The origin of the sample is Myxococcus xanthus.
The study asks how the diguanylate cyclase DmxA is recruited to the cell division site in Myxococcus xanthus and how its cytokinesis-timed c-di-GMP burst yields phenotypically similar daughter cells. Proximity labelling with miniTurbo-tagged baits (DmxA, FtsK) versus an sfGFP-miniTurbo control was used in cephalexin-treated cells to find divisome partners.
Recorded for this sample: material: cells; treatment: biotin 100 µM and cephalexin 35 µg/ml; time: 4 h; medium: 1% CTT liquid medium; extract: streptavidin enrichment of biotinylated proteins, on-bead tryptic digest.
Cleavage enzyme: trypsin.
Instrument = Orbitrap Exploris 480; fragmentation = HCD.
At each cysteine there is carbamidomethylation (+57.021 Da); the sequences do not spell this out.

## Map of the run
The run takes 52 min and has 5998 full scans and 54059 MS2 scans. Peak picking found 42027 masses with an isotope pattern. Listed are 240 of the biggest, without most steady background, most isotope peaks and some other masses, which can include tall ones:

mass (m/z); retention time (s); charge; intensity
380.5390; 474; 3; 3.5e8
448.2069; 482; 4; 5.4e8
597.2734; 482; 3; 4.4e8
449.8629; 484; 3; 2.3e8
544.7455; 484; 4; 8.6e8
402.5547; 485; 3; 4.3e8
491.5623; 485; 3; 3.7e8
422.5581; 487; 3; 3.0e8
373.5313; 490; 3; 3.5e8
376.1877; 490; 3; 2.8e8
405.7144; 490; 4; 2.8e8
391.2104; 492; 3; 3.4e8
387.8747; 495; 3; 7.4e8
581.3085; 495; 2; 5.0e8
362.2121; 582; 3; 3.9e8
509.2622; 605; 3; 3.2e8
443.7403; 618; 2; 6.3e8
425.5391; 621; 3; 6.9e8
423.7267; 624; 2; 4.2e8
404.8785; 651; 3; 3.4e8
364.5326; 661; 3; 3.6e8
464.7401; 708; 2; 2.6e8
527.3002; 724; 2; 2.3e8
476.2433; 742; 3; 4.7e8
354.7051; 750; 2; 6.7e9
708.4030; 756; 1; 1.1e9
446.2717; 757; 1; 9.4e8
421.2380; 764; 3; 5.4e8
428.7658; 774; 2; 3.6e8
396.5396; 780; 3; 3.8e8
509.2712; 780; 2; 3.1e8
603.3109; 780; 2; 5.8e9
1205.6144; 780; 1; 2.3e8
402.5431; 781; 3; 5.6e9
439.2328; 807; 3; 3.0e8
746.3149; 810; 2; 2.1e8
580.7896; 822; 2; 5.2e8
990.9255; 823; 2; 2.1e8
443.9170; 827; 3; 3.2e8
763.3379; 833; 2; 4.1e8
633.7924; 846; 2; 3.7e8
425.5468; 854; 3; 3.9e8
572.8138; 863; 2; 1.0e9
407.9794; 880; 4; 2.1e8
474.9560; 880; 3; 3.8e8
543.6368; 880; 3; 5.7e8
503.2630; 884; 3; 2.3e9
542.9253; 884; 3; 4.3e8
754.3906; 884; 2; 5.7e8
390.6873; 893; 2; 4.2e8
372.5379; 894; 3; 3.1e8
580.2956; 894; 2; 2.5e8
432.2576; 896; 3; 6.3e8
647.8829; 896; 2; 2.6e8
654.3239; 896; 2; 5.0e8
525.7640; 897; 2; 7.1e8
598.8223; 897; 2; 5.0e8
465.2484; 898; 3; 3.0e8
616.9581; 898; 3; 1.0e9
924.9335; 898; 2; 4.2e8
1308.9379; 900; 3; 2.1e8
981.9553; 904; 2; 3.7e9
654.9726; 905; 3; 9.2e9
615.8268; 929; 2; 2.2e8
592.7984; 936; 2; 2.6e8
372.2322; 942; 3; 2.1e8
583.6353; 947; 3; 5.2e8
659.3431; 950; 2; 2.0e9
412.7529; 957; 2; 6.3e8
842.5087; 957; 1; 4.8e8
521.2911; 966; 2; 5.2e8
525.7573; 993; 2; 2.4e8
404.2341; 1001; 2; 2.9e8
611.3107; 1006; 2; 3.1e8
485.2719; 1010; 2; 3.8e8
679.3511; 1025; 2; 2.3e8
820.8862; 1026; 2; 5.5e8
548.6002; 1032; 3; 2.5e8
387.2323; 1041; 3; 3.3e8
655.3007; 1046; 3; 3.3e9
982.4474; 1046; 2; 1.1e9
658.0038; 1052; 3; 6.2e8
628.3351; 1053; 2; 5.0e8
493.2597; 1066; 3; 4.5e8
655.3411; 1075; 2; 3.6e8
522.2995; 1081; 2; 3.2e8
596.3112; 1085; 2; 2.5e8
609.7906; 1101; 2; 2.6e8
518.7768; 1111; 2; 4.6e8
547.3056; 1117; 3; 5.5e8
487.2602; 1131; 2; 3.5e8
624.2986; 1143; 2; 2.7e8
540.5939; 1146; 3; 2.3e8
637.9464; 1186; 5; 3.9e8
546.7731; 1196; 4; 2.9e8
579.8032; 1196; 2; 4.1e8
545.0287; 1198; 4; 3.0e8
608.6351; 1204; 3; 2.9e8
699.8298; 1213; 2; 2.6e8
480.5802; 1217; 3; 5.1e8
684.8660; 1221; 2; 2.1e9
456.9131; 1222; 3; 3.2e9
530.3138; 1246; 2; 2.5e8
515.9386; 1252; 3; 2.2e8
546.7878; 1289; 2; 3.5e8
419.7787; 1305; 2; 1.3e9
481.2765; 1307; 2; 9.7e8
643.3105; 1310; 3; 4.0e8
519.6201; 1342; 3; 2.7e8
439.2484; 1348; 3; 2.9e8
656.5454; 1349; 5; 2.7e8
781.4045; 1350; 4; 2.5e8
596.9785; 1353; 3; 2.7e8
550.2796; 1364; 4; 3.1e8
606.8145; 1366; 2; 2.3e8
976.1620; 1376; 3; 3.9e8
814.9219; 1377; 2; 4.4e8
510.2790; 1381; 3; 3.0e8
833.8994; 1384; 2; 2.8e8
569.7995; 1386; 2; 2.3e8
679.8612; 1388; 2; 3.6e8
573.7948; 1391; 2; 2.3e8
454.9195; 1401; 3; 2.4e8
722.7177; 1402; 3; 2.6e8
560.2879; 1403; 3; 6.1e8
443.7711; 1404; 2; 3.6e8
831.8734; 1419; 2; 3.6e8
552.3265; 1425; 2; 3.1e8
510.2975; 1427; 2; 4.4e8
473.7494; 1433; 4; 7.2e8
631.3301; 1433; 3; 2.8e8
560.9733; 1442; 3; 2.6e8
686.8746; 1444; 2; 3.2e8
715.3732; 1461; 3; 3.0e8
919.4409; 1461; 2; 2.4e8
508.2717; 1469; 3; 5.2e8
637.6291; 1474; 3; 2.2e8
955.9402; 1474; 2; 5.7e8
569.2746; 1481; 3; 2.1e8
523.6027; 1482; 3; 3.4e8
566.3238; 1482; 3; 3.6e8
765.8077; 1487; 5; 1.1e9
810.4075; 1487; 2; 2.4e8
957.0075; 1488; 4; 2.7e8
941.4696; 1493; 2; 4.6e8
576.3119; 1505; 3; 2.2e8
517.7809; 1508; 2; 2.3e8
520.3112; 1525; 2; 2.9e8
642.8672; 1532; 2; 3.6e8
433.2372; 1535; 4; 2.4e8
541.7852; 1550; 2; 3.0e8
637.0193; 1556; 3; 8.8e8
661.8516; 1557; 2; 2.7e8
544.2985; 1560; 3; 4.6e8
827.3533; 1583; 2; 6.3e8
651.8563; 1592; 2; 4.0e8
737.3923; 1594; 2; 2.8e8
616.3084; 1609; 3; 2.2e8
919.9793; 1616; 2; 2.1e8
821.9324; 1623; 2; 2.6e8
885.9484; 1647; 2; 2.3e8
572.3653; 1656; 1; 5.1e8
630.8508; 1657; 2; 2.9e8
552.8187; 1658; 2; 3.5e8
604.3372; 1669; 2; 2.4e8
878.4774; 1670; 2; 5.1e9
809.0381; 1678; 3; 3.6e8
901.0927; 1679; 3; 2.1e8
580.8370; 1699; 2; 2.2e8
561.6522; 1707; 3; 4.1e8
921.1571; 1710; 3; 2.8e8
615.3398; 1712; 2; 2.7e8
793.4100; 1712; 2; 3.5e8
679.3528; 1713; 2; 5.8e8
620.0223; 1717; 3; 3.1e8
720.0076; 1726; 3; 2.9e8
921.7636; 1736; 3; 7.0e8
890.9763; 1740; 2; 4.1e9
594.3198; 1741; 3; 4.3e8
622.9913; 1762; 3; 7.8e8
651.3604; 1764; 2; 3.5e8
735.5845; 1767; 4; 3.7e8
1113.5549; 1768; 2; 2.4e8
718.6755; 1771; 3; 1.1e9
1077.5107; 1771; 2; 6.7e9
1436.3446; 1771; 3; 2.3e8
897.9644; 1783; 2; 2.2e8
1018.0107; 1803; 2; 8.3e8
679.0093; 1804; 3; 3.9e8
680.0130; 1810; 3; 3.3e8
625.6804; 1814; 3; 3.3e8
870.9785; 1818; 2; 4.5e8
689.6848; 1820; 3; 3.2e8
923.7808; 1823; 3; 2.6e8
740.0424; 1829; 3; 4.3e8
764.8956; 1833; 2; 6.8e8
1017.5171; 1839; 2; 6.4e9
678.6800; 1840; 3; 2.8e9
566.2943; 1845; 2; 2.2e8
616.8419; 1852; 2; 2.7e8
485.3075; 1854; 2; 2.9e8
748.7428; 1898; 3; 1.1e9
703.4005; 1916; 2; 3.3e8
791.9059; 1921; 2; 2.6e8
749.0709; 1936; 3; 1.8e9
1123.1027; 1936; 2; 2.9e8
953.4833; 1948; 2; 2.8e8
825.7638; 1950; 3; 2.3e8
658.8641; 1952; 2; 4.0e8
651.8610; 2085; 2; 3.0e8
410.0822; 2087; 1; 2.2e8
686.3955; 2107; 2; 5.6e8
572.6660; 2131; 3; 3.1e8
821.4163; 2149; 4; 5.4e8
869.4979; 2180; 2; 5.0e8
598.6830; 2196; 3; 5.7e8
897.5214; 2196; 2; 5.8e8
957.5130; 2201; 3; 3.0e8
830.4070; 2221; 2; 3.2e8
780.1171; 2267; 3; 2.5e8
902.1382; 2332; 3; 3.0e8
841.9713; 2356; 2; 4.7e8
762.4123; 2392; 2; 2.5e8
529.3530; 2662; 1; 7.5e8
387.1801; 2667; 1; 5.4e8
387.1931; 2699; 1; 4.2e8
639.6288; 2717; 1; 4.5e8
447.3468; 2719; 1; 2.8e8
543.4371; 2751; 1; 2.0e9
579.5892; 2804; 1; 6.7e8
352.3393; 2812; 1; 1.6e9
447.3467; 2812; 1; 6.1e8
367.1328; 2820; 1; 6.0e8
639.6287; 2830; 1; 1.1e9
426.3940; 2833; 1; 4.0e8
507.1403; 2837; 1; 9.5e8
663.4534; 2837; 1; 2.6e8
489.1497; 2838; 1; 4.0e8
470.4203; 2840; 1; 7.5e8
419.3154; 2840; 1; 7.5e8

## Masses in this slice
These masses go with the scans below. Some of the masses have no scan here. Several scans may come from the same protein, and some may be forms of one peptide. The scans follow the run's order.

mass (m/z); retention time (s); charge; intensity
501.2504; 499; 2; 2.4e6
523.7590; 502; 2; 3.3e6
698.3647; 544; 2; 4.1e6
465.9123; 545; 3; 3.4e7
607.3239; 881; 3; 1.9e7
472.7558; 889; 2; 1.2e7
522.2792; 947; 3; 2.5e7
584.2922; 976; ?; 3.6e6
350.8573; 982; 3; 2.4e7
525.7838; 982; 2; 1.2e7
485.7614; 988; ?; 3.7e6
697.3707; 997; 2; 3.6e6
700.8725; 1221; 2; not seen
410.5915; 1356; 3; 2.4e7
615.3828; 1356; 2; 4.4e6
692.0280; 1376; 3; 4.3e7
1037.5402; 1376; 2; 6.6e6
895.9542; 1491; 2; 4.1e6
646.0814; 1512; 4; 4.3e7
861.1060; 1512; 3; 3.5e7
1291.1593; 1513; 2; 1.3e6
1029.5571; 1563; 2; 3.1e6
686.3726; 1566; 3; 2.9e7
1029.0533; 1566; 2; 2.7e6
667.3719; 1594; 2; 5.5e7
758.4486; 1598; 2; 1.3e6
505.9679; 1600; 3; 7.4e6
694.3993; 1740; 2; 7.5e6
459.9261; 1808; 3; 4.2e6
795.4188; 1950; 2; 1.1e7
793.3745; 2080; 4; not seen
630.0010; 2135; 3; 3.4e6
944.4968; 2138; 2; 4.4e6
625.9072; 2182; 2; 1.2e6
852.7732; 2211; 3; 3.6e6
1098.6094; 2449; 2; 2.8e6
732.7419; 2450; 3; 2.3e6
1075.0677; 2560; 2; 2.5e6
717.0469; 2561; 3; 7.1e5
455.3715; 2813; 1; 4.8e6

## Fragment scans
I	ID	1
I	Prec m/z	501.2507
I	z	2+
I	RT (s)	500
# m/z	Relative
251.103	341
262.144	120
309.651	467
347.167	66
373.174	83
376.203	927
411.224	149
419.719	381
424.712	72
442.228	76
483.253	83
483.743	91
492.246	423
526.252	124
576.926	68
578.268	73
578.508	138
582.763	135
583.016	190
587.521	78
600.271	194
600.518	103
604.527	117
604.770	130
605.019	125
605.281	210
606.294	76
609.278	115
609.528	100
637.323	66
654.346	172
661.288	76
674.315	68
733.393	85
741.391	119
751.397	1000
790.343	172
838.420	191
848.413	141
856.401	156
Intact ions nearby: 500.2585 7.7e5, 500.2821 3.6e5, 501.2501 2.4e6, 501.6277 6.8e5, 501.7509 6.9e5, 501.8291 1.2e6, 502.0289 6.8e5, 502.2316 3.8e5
Best hit: YSPKDTYK, 99%
From: Uncharacterized protein (HNV28_34620, A0A7Y4IR03)
What each peak is:
mz,ion
411.224,y3
526.252,y4
654.346,y5
751.397,y6
376.203,y6^2
419.719,y7^2
251.103,b2
637.323,y5-17
733.393,y6-18
674.315,b6-18
492.246,precursor-18^2
442.228,internal PKDT

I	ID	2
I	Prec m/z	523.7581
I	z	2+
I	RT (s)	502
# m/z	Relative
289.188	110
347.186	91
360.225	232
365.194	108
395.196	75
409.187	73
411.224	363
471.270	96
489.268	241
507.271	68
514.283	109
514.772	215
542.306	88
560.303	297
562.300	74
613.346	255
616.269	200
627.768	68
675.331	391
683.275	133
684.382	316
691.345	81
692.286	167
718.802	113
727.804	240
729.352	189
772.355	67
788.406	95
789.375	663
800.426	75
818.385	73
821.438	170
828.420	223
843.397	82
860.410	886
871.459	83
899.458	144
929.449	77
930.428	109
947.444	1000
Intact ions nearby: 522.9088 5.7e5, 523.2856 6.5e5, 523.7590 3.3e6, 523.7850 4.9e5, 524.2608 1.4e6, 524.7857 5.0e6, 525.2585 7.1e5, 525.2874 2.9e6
Best hit: VSANDAEAAAK, 99%
From: Succinate--CoA ligase [ADP-forming] subunit beta (sucC, Q1D6I9)
What each peak is:
mz,ion
289.188,y3
360.225,y4
489.268,y5
560.303,y6
675.331,y7
789.375,y8
395.196,y8^2
860.410,y9
947.444,y10
772.355,y8-17

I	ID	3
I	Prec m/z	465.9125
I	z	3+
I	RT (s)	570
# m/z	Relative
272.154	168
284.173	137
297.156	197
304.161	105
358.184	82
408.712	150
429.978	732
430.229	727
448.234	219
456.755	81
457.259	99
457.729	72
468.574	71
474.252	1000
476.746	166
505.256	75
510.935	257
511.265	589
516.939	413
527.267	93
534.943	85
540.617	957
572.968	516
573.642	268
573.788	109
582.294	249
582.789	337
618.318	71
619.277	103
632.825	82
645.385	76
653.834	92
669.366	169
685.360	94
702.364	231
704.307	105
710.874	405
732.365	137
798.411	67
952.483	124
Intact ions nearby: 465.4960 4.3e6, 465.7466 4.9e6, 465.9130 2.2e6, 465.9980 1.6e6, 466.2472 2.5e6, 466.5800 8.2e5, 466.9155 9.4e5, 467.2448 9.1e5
Best hit: TIQTGPEGQTVHK, 99%
From: Succinate--CoA ligase [ADP-forming] subunit beta (sucC, Q1D6I9)
What each peak is:
mz,ion
284.173,y2
669.366,y6
798.411,y7
448.234,y8^2
952.483,y9
476.746,y9^2
527.267,y10^2
582.294,y11-18^2
582.789,y11-17^2

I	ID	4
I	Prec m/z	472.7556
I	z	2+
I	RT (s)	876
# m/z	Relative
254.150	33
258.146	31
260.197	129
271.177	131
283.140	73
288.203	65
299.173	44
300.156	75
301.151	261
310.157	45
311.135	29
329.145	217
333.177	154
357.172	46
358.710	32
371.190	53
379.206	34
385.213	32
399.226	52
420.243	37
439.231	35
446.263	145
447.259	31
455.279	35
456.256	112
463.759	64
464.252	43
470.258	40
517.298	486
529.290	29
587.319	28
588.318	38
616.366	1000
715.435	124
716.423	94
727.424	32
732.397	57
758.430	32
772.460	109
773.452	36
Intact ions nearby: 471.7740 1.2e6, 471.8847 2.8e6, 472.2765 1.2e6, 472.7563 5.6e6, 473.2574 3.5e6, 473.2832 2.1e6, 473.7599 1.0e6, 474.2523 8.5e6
Best hit: DGGVVALDAK, 99%
From: Succinate--CoA ligase [ADP-forming] subunit beta (sucC, Q1D6I9)
What each peak is:
mz,ion
333.177,y3
446.263,y4
517.298,y5
616.366,y6
715.435,y7
772.460,y8
329.145,b4
311.135,b4-18
301.151,a4
300.156,internal ALD
371.190,internal ALDA
399.226,internal VALD

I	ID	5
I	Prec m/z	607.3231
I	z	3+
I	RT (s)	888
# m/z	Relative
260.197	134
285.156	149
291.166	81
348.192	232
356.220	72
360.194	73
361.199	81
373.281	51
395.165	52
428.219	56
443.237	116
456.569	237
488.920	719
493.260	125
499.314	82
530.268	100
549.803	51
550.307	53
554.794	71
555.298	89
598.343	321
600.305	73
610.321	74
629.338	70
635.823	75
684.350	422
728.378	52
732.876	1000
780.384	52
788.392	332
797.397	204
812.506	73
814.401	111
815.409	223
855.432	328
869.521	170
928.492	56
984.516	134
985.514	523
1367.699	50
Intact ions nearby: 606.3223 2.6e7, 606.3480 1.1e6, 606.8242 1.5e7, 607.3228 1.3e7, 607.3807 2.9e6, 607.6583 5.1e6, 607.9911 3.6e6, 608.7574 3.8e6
Best hit: LIEPPASEKPEVSPGNR, 99%
From: GTPase Era (era, Q1D5X6)
What each peak is:
mz,ion
443.237,y4
530.268,y5
629.338,y6
855.432,y8
428.219,y8^2
600.305,y11^2
635.823,y12^2
1367.699,y13
684.350,y13^2
732.876,y14^2
488.920,y14^3
797.397,y15^2
356.220,b3
788.392,y15-18^2
610.321,internal PPASEK

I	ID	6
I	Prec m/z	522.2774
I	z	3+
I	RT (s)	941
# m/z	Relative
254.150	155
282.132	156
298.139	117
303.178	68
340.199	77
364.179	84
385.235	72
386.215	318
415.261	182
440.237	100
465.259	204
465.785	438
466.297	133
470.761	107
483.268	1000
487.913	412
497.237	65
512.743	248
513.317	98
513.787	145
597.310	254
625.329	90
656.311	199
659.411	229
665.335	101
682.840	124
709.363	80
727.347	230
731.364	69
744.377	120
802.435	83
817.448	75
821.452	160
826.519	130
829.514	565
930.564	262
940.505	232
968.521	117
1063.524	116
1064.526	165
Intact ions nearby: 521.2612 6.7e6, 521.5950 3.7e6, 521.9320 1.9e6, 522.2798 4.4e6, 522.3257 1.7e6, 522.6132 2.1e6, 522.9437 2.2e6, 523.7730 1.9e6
Best hit: GGGPVEKPVFNPPNR, 90%
From: Uncharacterized protein (HNV28_34620, A0A7Y4IR03)
What each peak is:
mz,ion
386.215,y3
483.268,y4
597.310,y5
744.377,y6
940.505,y8
497.237,b6
625.329,b7
821.452,b9
968.521,b10
465.259,y4-18
727.347,y6-17
364.179,y6-17^2
254.150,internal GPV

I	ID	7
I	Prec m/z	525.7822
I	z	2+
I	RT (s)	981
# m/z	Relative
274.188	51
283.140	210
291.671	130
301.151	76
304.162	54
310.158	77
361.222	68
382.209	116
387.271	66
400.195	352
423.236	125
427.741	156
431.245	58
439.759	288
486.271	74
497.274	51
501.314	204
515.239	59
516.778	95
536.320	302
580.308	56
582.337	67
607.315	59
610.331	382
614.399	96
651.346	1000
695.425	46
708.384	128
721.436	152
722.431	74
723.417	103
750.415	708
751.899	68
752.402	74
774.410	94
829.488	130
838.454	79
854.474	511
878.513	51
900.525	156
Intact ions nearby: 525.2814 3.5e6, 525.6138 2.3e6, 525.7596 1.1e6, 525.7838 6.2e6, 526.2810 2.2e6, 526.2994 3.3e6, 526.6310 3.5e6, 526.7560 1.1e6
Best hit: GDKVDITFR, 99%
From: Uncharacterized protein (HNV28_34620, A0A7Y4IR03)
What each peak is:
mz,ion
423.236,y3
536.320,y4
651.346,y5
750.415,y6
878.513,y7
439.759,y7^2
497.274,y8^2
301.151,b3
431.245,y7-17^2
283.140,b3-18
382.209,b4-18
516.778,precursor-18^2

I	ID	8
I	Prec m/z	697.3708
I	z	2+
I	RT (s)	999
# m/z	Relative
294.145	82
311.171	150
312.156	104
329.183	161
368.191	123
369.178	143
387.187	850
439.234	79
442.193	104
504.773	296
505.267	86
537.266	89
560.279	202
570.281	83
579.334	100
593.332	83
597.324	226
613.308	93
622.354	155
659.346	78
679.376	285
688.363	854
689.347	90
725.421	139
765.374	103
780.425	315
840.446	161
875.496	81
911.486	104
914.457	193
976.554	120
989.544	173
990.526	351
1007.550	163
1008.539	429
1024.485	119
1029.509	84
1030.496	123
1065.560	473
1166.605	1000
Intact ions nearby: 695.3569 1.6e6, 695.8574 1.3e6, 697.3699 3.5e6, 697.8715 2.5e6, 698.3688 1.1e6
Best hit: QVTGPADKPLPVGD, 99%
From: Uncharacterized protein (HNV28_34620, A0A7Y4IR03)
What each peak is:
mz,ion
387.187,y4
597.324,y6
725.421,y7
840.446,y8
911.486,y9
1008.539,y10
504.773,y10^2
1065.560,y11
1166.605,y12
329.183,b3
1007.550,b10
311.171,b3-18
312.156,b3-17
368.191,b4-18
369.178,b4-17
537.266,b6-17
989.544,b10-18
990.526,b10-17
593.332,b12-18^2
688.363,precursor-18^2
622.354,internal PADKPL

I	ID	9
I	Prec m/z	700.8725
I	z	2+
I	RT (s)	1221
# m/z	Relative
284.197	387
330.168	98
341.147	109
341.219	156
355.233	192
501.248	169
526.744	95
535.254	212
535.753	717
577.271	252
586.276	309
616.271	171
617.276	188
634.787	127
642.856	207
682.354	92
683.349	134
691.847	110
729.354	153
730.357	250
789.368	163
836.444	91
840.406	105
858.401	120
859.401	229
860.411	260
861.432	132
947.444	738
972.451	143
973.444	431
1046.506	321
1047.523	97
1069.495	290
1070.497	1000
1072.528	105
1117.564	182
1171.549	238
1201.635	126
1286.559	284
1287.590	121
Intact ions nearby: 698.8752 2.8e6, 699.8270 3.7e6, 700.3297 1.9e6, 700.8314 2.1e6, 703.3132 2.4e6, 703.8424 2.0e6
Against scan 2, this peptide measures about 354.23 Da heavier. Shared peaks include that scan's y8, y9 and y10.
Best hit: GILAVSANDAEAAAK, 90%
From: Succinate--CoA ligase [ADP-forming] subunit beta (sucC, Q1D6I9)
What each peak is:
mz,ion
789.368,y8
860.411,y9
947.444,y10
1046.506,y11
1117.564,y12
284.197,b3
355.233,b4
Likely also present: IDTPNELDYYR (2+), giving b3 330.168, y3 501.248, y4 616.271, y5 729.354, y6 858.401, y8 1069.495

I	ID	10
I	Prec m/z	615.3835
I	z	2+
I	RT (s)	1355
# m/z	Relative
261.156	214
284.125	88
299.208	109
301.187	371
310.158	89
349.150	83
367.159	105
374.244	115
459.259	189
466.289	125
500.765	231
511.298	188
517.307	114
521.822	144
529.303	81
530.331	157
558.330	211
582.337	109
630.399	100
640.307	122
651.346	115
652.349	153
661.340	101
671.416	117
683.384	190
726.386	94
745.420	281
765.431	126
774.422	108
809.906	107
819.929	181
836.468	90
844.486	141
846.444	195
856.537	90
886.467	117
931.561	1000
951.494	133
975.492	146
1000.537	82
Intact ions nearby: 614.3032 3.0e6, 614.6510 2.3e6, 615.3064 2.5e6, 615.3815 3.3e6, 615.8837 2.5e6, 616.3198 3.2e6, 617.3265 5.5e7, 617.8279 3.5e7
Best hit: IGKPTFLVINK, 90%
From: GTPase Era (era, Q1D5X6)
What each peak is:
mz,ion
261.156,y2
374.244,y3
931.561,y8
466.289,y8^2
530.331,y9^2
299.208,b3
856.537,b8
521.822,y9-17^2
459.259,internal PTFL
558.330,internal PTFLV
671.416,internal PTFLVI

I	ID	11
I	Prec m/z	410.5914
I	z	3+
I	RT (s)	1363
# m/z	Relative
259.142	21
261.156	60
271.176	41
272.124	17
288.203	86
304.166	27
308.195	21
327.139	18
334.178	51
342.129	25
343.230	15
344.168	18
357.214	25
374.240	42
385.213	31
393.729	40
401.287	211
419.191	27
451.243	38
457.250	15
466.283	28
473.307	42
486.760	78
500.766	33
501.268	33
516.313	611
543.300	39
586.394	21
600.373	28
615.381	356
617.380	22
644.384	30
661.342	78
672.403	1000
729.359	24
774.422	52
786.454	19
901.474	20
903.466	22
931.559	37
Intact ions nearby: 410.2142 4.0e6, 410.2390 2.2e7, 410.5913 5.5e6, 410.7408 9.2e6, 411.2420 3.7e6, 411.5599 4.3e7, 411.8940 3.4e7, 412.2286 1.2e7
Same neutral mass as scan 10, in a different charge state and at about the same time. Recurring here: scan 10's y2, y3, y8 and y8^2.
Best hit: IGKPTFLVINK, 90%
From: GTPase Era (era, Q1D5X6)
What each peak is:
mz,ion
261.156,y2
374.240,y3
473.307,y4
586.394,y5
931.559,y8
466.283,y8^2
644.384,b6
357.214,y3-17
Likely also present: FGVDIIR (2+), giving y2 288.203, b3 304.166, y3 401.287, b4 419.191, y4 516.313, y5 615.381, y6 672.403

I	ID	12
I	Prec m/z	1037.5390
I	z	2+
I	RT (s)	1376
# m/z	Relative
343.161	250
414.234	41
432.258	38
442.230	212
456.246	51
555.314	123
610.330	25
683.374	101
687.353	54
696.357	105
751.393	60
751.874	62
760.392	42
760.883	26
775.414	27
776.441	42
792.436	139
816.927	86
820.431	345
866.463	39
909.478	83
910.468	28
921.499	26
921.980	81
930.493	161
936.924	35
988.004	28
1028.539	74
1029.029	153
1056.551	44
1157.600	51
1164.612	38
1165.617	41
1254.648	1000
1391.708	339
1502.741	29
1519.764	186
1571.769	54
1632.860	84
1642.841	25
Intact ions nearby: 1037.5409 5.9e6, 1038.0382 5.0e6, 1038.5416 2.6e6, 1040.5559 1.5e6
Best hit: VDQVIQHPTFGTGYVSAVR, 99%
From: Uncharacterized protein (HNV28_34620, A0A7Y4IR03)
What each peak is:
mz,ion
432.258,y4
909.478,y9
1056.551,y10
1157.600,y11
1254.648,y12
1391.708,y13
696.357,y13^2
1519.764,y14
760.392,y14^2
1632.860,y15
816.927,y15^2
866.463,y16^2
930.493,y17^2
988.004,y18^2
343.161,b3
442.230,b4
555.314,b5
683.374,b6
820.431,b7
687.353,y13-18^2
1502.741,y14-17
751.874,y14-17^2
921.980,y17-17^2
414.234,a4
792.436,a7
1028.539,precursor-18^2
1029.029,precursor-17^2
456.246,internal DQVI

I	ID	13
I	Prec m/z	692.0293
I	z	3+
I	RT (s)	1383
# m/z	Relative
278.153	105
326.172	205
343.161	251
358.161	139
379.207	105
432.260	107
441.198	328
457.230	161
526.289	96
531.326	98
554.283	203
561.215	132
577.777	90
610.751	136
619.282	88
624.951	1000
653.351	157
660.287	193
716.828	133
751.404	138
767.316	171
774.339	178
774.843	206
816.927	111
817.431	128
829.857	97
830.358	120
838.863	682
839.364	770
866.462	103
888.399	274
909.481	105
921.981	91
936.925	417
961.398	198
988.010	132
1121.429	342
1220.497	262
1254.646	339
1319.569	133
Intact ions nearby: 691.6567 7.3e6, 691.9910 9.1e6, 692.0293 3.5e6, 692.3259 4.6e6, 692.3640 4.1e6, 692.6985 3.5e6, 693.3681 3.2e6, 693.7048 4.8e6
Same neutral mass as scan 12, at another charge and at about the same time. Shared peaks include scan 12's b3, y4, y9, y12, y15^2, y16^2 and y18^2.
Best hit: VDQVIQHPTFGTGYVSAVR, 90%
From: Uncharacterized protein (HNV28_34620, A0A7Y4IR03)
What each peak is:
mz,ion
432.260,y4
531.326,y5
751.404,y7
909.481,y9
1254.646,y12
816.927,y15^2
866.462,y16^2
988.010,y18^2
343.161,b3
921.981,y17-17^2
817.431,y15^2 13C
Likely also present: SLPVEDIVVCGHSNCGAMK (3+), giving y2 278.153, b5 526.289, y7 767.316, y9 961.398, y10 1121.429, y11 1220.497, y12 1319.569

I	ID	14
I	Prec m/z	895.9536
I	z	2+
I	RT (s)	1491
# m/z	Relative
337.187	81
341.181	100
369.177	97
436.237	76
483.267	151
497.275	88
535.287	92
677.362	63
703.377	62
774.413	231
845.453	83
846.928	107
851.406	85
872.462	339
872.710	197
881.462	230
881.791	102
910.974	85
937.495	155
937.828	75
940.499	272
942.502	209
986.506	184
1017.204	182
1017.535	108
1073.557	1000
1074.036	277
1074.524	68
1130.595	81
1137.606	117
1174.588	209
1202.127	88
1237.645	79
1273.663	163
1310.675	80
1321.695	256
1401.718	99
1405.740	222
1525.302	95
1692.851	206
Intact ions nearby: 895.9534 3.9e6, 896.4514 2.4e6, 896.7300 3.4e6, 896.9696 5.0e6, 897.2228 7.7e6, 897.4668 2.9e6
Best hit: GGGPVEK(bio)PVFNPPNR, 35%
From: Uncharacterized protein (HNV28_34620, A0A7Y4IR03), if the peptide is right
What each peak is:
mz,ion
483.267,y4
940.499,y8
851.406,b7

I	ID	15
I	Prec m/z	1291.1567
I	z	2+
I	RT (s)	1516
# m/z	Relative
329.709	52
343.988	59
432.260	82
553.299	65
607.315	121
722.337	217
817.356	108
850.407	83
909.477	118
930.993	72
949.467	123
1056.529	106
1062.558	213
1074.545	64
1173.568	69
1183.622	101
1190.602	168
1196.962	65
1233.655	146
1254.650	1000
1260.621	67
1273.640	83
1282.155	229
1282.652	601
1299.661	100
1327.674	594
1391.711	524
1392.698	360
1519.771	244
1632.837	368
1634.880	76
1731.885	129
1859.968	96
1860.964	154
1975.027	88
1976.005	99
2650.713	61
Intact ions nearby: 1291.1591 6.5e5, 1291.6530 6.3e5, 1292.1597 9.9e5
Against scan 13, the neutral mass is about 507.23 Da heavier. Recurring here: that scan's y4, y9 and y12. Shifted by that mass: that scan's b3 to 850.407 (b7 here).
Best hit: DTYKVDQVIQHPTFGTGYVSAVR, 99%
From: Uncharacterized protein (HNV28_34620, A0A7Y4IR03)
What each peak is:
mz,ion
432.260,y4
909.477,y9
1056.529,y10
1254.650,y12
1391.711,y13
1519.771,y14
1632.837,y15
1731.885,y16
1859.968,y17
1975.027,y18
1233.655,y22^2
607.315,b5
722.337,b6
850.407,b7
949.467,b8
1062.558,b9
1190.602,b10
1327.674,b11
1173.568,b10-17
1282.155,precursor-18^2
1282.652,precursor-17^2
1860.964,y17 13C

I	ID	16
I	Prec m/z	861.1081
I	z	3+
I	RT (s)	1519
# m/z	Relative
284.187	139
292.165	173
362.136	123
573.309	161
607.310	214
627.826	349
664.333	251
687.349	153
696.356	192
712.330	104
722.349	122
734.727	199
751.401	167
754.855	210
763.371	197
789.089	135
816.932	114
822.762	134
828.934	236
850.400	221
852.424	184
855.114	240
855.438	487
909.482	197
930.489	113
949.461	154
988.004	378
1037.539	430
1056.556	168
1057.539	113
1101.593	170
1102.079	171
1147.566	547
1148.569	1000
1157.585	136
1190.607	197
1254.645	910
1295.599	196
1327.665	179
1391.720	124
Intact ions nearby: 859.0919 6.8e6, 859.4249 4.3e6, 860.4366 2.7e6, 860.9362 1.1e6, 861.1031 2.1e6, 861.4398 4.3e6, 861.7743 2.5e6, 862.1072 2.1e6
The same neutral mass as scan 15, at another charge and at about the same time. Shared peaks include scan 15's b6, b7, b8, b10, b11, y9, y12 and y13.
Best hit: DTYKVDQVIQHPTFGTGYVSAVR, 99%
From: Uncharacterized protein (HNV28_34620, A0A7Y4IR03)
What each peak is:
mz,ion
751.401,y7
909.482,y9
1056.556,y10
1157.585,y11
1254.645,y12
627.826,y12^2
1391.720,y13
696.356,y13^2
816.932,y15^2
930.489,y17^2
988.004,y18^2
1037.539,y19^2
1101.593,y20^2
734.727,y20^3
822.762,y22^3
607.310,b5
722.349,b6
850.400,b7
949.461,b8
1190.607,b10
1327.665,b11
664.333,b11^2
763.371,b13^2
687.349,y13-18^2
362.136,b3-18
855.114,precursor-18^3
855.438,precursor-17^3
292.165,internal YK

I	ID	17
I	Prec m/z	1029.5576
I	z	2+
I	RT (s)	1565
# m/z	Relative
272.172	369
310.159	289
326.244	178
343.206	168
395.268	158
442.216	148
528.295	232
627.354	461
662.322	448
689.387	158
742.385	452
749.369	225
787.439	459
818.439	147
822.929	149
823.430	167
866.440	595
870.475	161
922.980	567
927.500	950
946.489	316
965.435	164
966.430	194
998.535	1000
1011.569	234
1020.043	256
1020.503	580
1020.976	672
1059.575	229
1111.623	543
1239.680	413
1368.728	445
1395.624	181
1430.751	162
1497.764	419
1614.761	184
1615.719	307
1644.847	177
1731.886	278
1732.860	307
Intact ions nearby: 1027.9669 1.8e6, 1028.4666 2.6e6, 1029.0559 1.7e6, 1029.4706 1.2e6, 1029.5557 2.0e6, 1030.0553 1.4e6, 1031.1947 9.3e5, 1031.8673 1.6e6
Best hit: VIISFEEQLAGKDVANAPR via the M+1 peak, 99%
From: Uncharacterized protein (HNV28_34620, A0A7Y4IR03)
What each peak is:
mz,ion
272.172,y2
343.206,y3
528.295,y5
627.354,y6
742.385,y7
870.475,y8
927.500,y9
998.535,y10
1111.623,y11
1239.680,y12
1368.728,y13
1497.764,y14
1644.847,y15
822.929,y15^2
1731.886,y16
866.440,y16^2
922.980,y17^2
326.244,b3
689.387,b6
818.439,b7
946.489,b8
1059.575,b9
1430.751,b13
395.268,b4-18
1020.043,precursor-18^2
823.430,y15^2 13C

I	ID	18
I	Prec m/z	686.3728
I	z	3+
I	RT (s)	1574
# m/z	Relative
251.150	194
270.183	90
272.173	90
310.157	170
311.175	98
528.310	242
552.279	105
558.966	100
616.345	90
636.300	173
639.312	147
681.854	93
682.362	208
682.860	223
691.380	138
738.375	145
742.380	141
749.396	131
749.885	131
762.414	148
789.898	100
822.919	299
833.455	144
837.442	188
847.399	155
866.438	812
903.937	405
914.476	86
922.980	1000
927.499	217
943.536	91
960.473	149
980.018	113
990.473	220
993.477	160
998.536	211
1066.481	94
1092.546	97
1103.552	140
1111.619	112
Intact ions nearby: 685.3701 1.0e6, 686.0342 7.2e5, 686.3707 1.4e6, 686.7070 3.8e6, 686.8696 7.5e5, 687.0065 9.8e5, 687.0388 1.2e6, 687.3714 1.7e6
Best hit: VIISFEEQLAGKDVANAPR, 99%
From: Uncharacterized protein (HNV28_34620, A0A7Y4IR03)
What each peak is:
mz,ion
272.173,y2
742.380,y7
927.499,y9
998.536,y10
1111.619,y11
749.396,y14^2
822.919,y15^2
866.438,y16^2
922.980,y17^2
914.476,y17-17^2

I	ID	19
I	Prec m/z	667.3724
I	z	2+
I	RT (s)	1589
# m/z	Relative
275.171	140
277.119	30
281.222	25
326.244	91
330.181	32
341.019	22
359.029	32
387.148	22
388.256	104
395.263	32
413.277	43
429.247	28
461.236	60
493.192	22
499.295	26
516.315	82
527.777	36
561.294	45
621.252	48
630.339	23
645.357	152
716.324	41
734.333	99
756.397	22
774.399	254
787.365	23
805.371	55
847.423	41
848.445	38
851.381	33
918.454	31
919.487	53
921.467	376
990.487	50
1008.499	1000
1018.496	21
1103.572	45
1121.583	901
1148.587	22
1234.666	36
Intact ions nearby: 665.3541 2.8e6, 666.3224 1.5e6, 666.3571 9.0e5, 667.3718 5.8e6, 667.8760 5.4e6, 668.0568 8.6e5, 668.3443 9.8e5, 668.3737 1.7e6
Against scan 18, the neutral mass is about 723.37 Da lighter. Shifted by that mass, divided by the ion's charge: that scan's y10 to 275.171 (y3 here), y11 to 388.256 (y4 here), y15^2 to 461.236 (y8^2 here), y17^2 to 561.294 (y10^2 here).
Best hit: VIISFEEQLAGK, 99%
From: Uncharacterized protein (HNV28_34620, A0A7Y4IR03)
What each peak is:
mz,ion
275.171,y3
388.256,y4
516.315,y5
645.357,y6
774.399,y7
921.467,y8
461.236,y8^2
1008.499,y9
1121.583,y10
561.294,y10^2
1234.666,y11
326.244,b3
413.277,b4
990.487,y9-18
1103.572,y10-18
395.263,b4-18
277.119,internal FE
387.148,internal EEQ
493.192,internal SFEE

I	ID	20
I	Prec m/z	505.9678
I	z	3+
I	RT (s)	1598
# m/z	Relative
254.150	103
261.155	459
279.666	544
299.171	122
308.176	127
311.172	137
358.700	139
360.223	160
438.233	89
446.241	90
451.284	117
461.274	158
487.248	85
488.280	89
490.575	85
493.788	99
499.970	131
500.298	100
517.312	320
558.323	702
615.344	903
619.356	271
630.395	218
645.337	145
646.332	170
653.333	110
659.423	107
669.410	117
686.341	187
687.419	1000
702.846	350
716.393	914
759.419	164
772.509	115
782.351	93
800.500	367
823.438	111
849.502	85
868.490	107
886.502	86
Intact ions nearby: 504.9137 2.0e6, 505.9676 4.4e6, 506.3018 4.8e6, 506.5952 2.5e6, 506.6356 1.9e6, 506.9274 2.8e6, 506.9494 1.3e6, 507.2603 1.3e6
Best hit: KLAFGLGLTGPTVNK, 99%
From: Succinate--CoA ligase [ADP-forming] subunit beta (sucC, Q1D6I9)
What each peak is:
mz,ion
261.155,y2
360.223,y3
461.274,y4
558.323,y5
279.666,y5^2
615.344,y6
308.176,y6^2
716.393,y7
358.700,y7^2
886.502,y9
500.298,y10^2
517.312,b5
630.395,b6
687.419,b7
800.500,b8
451.284,b9^2
299.171,y6-18^2
868.490,y9-18
669.410,b7-18
659.423,a7
772.509,a8
499.970,precursor-18^3

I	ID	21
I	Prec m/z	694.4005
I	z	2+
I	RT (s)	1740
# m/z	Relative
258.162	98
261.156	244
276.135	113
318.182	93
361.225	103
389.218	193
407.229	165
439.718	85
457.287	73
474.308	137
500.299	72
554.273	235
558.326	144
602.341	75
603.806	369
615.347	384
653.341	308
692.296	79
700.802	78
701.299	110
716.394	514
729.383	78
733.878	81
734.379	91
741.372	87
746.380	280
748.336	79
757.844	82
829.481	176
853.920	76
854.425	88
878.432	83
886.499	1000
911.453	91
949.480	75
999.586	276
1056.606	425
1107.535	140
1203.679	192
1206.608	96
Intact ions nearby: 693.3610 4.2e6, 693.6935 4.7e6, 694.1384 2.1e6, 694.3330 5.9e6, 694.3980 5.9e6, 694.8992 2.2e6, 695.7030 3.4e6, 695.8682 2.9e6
Relative to scan 20, the neutral mass is about 128.10 Da lighter. Recurring here: scan 20's y2, y5, y6, y7, y9 and y10^2. Shifted by that mass: scan 20's b5 to 389.218 (b4 here).
Best hit: LAFGLGLTGPTVNK, 99%
From: Succinate--CoA ligase [ADP-forming] subunit beta (sucC, Q1D6I9)
What each peak is:
mz,ion
261.156,y2
558.326,y5
615.347,y6
716.394,y7
829.481,y8
886.499,y9
999.586,y10
500.299,y10^2
1056.606,y11
1203.679,y12
602.341,y12^2
389.218,b4
361.225,a4
276.135,internal AFG
318.182,internal FGL

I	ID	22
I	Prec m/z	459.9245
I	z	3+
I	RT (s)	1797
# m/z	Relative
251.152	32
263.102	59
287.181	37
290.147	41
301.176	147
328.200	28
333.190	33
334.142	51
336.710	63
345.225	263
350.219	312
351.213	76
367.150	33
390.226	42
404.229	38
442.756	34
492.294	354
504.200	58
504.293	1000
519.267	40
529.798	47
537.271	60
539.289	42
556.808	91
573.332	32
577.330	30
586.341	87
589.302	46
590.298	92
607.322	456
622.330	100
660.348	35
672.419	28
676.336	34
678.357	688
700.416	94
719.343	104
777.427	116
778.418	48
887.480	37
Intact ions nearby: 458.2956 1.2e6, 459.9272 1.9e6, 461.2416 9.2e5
Best hit: VHLPGPVADFIGR, 99%
From: AAA family ATPase (BHS09_32540, A0AAE6KWT4)
What each peak is:
mz,ion
345.225,y3
492.294,y4
607.322,y5
678.357,y6
777.427,y7
350.219,b3
504.293,b5
301.176,b6^2
700.416,b7
328.200,y3-17
590.298,y5-17
660.348,y6-18
672.419,a7
251.152,internal HL
263.102,internal DF
334.142,internal ADF
537.271,internal PGPVAD

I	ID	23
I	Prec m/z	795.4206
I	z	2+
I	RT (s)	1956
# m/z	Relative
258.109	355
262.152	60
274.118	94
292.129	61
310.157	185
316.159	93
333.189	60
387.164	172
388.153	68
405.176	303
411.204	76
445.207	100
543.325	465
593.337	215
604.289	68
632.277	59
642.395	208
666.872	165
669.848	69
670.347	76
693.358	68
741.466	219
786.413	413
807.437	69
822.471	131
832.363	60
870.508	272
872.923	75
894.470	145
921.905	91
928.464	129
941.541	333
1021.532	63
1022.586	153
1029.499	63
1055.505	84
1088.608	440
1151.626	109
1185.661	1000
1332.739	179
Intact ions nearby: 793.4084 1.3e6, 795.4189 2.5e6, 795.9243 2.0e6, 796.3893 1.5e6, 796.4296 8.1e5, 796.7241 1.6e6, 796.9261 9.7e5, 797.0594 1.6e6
Best hit: QEFPFAEVVPISAR, 99%
From: GTPase Era (era, Q1D5X6)
What each peak is:
mz,ion
333.189,y3
543.325,y5
642.395,y6
741.466,y7
870.508,y8
941.541,y9
1088.608,y10
1185.661,y11
593.337,y11^2
1332.739,y12
666.872,y12^2
258.109,b2
405.176,b3
316.159,y3-17
387.164,b3-18
388.153,b3-17
632.277,b5-17
832.363,b7-17
1029.499,b9-18
786.413,precursor-18^2
445.207,internal PFAE

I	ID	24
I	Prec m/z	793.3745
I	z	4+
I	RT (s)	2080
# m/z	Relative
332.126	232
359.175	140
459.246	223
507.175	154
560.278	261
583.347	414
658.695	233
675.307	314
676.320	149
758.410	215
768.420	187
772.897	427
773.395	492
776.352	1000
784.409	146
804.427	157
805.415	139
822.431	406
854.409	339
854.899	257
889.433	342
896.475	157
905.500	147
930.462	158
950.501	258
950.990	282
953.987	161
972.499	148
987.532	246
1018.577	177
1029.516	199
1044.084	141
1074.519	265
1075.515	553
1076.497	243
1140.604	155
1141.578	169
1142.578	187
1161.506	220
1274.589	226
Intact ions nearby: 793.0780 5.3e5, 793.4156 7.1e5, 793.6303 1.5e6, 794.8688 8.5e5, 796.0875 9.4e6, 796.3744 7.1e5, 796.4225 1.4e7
Best hit: LFHTVLGHLPEGENVFDEDMLTDQQER via the M+1 peak, 90%
From: GTPase Era (era, Q1D5X6)
What each peak is:
mz,ion
560.278,y4
675.307,y5
776.352,y6
889.433,y7
905.500,b8
1018.577,b9
772.897,b14^2
822.431,b15^2
1075.515,b19^2
507.175,internal FDED
773.395,b14^2 13C

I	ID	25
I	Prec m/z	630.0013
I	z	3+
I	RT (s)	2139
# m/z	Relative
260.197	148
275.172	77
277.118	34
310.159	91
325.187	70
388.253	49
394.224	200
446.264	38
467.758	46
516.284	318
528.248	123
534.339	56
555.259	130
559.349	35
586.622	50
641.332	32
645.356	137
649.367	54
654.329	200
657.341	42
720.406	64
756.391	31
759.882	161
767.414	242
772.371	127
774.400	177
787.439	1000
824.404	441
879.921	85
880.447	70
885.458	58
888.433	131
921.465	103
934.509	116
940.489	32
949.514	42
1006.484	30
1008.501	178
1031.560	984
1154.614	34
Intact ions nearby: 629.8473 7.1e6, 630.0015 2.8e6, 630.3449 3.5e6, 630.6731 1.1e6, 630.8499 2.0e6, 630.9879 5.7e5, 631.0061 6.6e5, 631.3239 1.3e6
Compared with scan 19, this peptide measures about 554.25 Da heavier. Shared peaks include that scan's y3, y4, y6, y7, y8 and y9.
Best hit: AEK(bio)VIISFEEQLAGK, 90%
From: Uncharacterized protein (HNV28_34620, A0A7Y4IR03)
What each peak is:
mz,ion
275.172,y3
388.253,y4
645.356,y6
774.400,y7
921.465,y8
1008.501,y9
555.259,b3
654.329,b4
767.414,b5
756.391,y7-18
949.514,b7-18

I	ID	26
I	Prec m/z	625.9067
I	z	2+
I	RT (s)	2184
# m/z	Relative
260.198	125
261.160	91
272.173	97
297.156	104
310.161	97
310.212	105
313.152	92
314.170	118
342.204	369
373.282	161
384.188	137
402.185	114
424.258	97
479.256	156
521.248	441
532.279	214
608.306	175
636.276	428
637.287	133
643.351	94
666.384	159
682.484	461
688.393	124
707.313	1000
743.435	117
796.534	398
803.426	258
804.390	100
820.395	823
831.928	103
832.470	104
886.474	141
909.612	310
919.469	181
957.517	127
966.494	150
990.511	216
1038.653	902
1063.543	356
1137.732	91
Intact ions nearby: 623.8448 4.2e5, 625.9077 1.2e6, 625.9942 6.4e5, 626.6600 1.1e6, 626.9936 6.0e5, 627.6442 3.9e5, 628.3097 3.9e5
Best hit: LVEINPLVILK, 99%
From: Succinate--CoA ligase [ADP-forming] subunit beta (sucC, Q1D6I9)
What each peak is:
mz,ion
260.198,y2
373.282,y3
682.484,y6
796.534,y7
909.612,y8
1038.653,y9
1137.732,y10
342.204,b3
666.384,b6
310.212,internal PLV
424.258,internal NPLV

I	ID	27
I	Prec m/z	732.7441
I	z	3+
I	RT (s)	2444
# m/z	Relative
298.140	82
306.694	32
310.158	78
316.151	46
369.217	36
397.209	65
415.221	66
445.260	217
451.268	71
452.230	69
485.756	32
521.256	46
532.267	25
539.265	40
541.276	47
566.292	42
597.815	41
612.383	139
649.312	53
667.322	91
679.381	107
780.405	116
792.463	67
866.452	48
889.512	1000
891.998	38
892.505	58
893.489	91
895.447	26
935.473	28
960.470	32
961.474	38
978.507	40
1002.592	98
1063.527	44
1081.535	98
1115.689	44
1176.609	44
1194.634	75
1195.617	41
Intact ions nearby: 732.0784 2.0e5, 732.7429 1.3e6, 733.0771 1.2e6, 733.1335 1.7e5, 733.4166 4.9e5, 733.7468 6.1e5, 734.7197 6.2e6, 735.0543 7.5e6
Best hit: IDSVPK(bio)SQLLPLIDLYR, 90%
From: GTPase Era (era, Q1D5X6)
What each peak is:
mz,ion
451.268,y3
566.292,y4
679.381,y5
792.463,y6
889.512,y7
445.260,y7^2
1002.592,y8
1115.689,y9
316.151,b3
415.221,b4
866.452,b6
1081.535,b8
541.276,b8^2
1194.634,b9
597.815,b9^2
298.140,b3-18
397.209,b4-18
935.473,b7-18
1063.527,b8-18
532.267,b8-18^2
1176.609,b9-18
521.256,internal PK(bio)S-18
539.265,internal PK(bio)S
667.322,internal PK(bio)SQ
780.405,internal PK(bio)SQL
893.489,internal PK(bio)SQLL

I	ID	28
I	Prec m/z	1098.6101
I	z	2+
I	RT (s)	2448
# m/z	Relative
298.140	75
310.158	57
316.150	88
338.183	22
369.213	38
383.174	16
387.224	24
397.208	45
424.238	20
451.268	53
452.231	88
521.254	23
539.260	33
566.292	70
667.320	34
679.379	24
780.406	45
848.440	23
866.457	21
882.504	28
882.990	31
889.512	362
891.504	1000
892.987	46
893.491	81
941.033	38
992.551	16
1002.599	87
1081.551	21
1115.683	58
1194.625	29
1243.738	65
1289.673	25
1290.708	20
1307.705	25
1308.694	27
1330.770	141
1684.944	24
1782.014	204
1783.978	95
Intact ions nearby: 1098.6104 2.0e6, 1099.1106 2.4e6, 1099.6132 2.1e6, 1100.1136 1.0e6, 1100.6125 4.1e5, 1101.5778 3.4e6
The same neutral mass as scan 27, in a different charge state and at about the same time. Shared peaks include scan 27's b8, b9, y3, y4, y5, y7, y8 and y9.
Best hit: IDSVPK(bio)SQLLPLIDLYR, 90%
From: GTPase Era (era, Q1D5X6)
What each peak is:
mz,ion
338.183,y2
451.268,y3
566.292,y4
679.379,y5
889.512,y7
1002.599,y8
1115.683,y9
1243.738,y10
1330.770,y11
1684.944,y12
1782.014,y13
891.504,y13^2
941.033,y14^2
316.150,b3
866.457,b6
1081.551,b8
1194.625,b9
1307.705,b10
882.504,y13-18^2
882.990,y13-17^2
298.140,b3-18
397.208,b4-18
848.440,b6-18
1289.673,b10-18
424.238,internal PK(bio)-28
452.231,internal PK(bio)
667.320,internal PK(bio)SQ
780.406,internal PK(bio)SQL
893.491,internal PK(bio)SQLL

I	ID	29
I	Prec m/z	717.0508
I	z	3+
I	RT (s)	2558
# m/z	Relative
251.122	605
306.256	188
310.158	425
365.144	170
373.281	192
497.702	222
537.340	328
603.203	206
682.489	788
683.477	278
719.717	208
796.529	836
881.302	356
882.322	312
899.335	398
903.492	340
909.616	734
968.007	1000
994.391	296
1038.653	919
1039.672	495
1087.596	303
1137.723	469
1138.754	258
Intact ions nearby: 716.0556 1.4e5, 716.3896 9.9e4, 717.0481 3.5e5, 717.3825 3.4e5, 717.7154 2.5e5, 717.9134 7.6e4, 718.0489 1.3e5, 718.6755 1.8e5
Compared with scan 26, this peptide measures about 898.33 Da heavier. The peaks in common include scan 26's y3, y6, y7, y8, y9 and y10.
Best hit: MFMDTDASLVEINPLVILK, 90%
From: Succinate--CoA ligase [ADP-forming] subunit beta (sucC, Q1D6I9)
What each peak is:
mz,ion
373.281,y3
682.489,y6
796.529,y7
909.616,y8
1038.653,y9
1137.723,y10
899.335,b8
994.391,b9-18
251.122,a2

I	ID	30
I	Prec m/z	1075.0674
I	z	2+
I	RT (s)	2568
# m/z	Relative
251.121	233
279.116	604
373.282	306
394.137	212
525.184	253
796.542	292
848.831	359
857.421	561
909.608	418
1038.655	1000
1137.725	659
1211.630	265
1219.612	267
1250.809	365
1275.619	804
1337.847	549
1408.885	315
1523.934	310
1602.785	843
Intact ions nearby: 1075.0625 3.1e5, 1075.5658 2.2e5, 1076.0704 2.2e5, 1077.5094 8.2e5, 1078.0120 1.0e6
The same neutral mass as scan 29, in a different charge state and at about the same time. Shared peaks include that scan's y3, y8, y9 and y10.
Best hit: MFMDTDASLVEINPLVILK, 99%
From: Succinate--CoA ligase [ADP-forming] subunit beta (sucC, Q1D6I9)
What each peak is:
mz,ion
373.282,y3
909.608,y8
1038.655,y9
1137.725,y10
1250.809,y11
1337.847,y12
1408.885,y13
279.116,b2
525.184,b4
251.121,a2

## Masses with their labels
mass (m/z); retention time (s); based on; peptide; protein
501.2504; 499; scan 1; YSPKDTYK; Uncharacterized protein (A0A7Y4IR03)
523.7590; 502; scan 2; VSANDAEAAAK; sucC
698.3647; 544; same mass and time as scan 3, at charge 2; TIQTGPEGQTVHK; sucC
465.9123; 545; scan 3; TIQTGPEGQTVHK; sucC
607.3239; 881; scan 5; LIEPPASEKPEVSPGNR; era
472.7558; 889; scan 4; DGGVVALDAK; sucC
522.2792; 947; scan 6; GGGPVEKPVFNPPNR; Uncharacterized protein (A0A7Y4IR03)
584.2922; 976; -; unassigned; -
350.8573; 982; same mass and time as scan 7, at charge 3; GDKVDITFR; Uncharacterized protein (A0A7Y4IR03)
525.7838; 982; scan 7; GDKVDITFR; Uncharacterized protein (A0A7Y4IR03)
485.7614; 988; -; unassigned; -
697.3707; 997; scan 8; QVTGPADKPLPVGD; Uncharacterized protein (A0A7Y4IR03)
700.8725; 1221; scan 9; GILAVSANDAEAAAK; sucC
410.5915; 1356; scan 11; IGKPTFLVINK; era
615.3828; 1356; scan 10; IGKPTFLVINK; era
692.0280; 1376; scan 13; VDQVIQHPTFGTGYVSAVR; Uncharacterized protein (A0A7Y4IR03)
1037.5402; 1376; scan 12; VDQVIQHPTFGTGYVSAVR; Uncharacterized protein (A0A7Y4IR03)
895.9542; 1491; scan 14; GGGPVEK(bio)PVFNPPNR (only a guess); Uncharacterized protein (A0A7Y4IR03), if the peptide is right
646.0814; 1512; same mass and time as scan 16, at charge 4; DTYKVDQVIQHPTFGTGYVSAVR; Uncharacterized protein (A0A7Y4IR03)
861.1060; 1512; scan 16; DTYKVDQVIQHPTFGTGYVSAVR; Uncharacterized protein (A0A7Y4IR03)
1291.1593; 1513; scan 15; DTYKVDQVIQHPTFGTGYVSAVR; Uncharacterized protein (A0A7Y4IR03)
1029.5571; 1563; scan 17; VIISFEEQLAGKDVANAPR via the M+1 peak; Uncharacterized protein (A0A7Y4IR03)
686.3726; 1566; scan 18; VIISFEEQLAGKDVANAPR; Uncharacterized protein (A0A7Y4IR03)
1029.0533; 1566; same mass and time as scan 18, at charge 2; VIISFEEQLAGKDVANAPR; Uncharacterized protein (A0A7Y4IR03)
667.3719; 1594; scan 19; VIISFEEQLAGK; Uncharacterized protein (A0A7Y4IR03)
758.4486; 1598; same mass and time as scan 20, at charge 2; KLAFGLGLTGPTVNK; sucC
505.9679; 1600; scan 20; KLAFGLGLTGPTVNK; sucC
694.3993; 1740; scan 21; LAFGLGLTGPTVNK; sucC
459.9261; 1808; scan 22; VHLPGPVADFIGR; AAA family ATPase (A0AAE6KWT4)
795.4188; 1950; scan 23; QEFPFAEVVPISAR; era
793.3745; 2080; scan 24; LFHTVLGHLPEGENVFDEDMLTDQQER via the M+1 peak; era
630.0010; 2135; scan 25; AEK(bio)VIISFEEQLAGK; Uncharacterized protein (A0A7Y4IR03)
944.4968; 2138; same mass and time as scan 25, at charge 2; AEK(bio)VIISFEEQLAGK; Uncharacterized protein (A0A7Y4IR03)
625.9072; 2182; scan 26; LVEINPLVILK; sucC
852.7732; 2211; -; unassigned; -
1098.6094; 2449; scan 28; IDSVPK(bio)SQLLPLIDLYR; era
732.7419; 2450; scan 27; IDSVPK(bio)SQLLPLIDLYR; era
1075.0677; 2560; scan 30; MFMDTDASLVEINPLVILK; sucC
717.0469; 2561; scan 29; MFMDTDASLVEINPLVILK; sucC
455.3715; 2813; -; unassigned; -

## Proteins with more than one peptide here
- Scans 1, 6, 7, 8, 12, 13, 15, 16, 17, 18, 19 and 25: 9 peptides of Uncharacterized protein (HNV28_34620, A0A7Y4IR03). These scans cover residues 124-181 and 192-220 of its 238 residues. Scan 14 may belong here too.
- Scans 2, 3, 4, 9, 20, 21, 26, 29 and 30: 8 peptides of Succinate--CoA ligase [ADP-forming] subunit beta (sucC, Q1D6I9). These scans cover residues 22-36, 83-95, 162-176 and 187-215 of its 386 residues.
- Scans 5, 10, 11, 23, 24, 27 and 28: 5 peptides of GTPase Era (era, Q1D5X6). These scans cover residues 95-111, 120-161 and 169-195 of its 314 residues.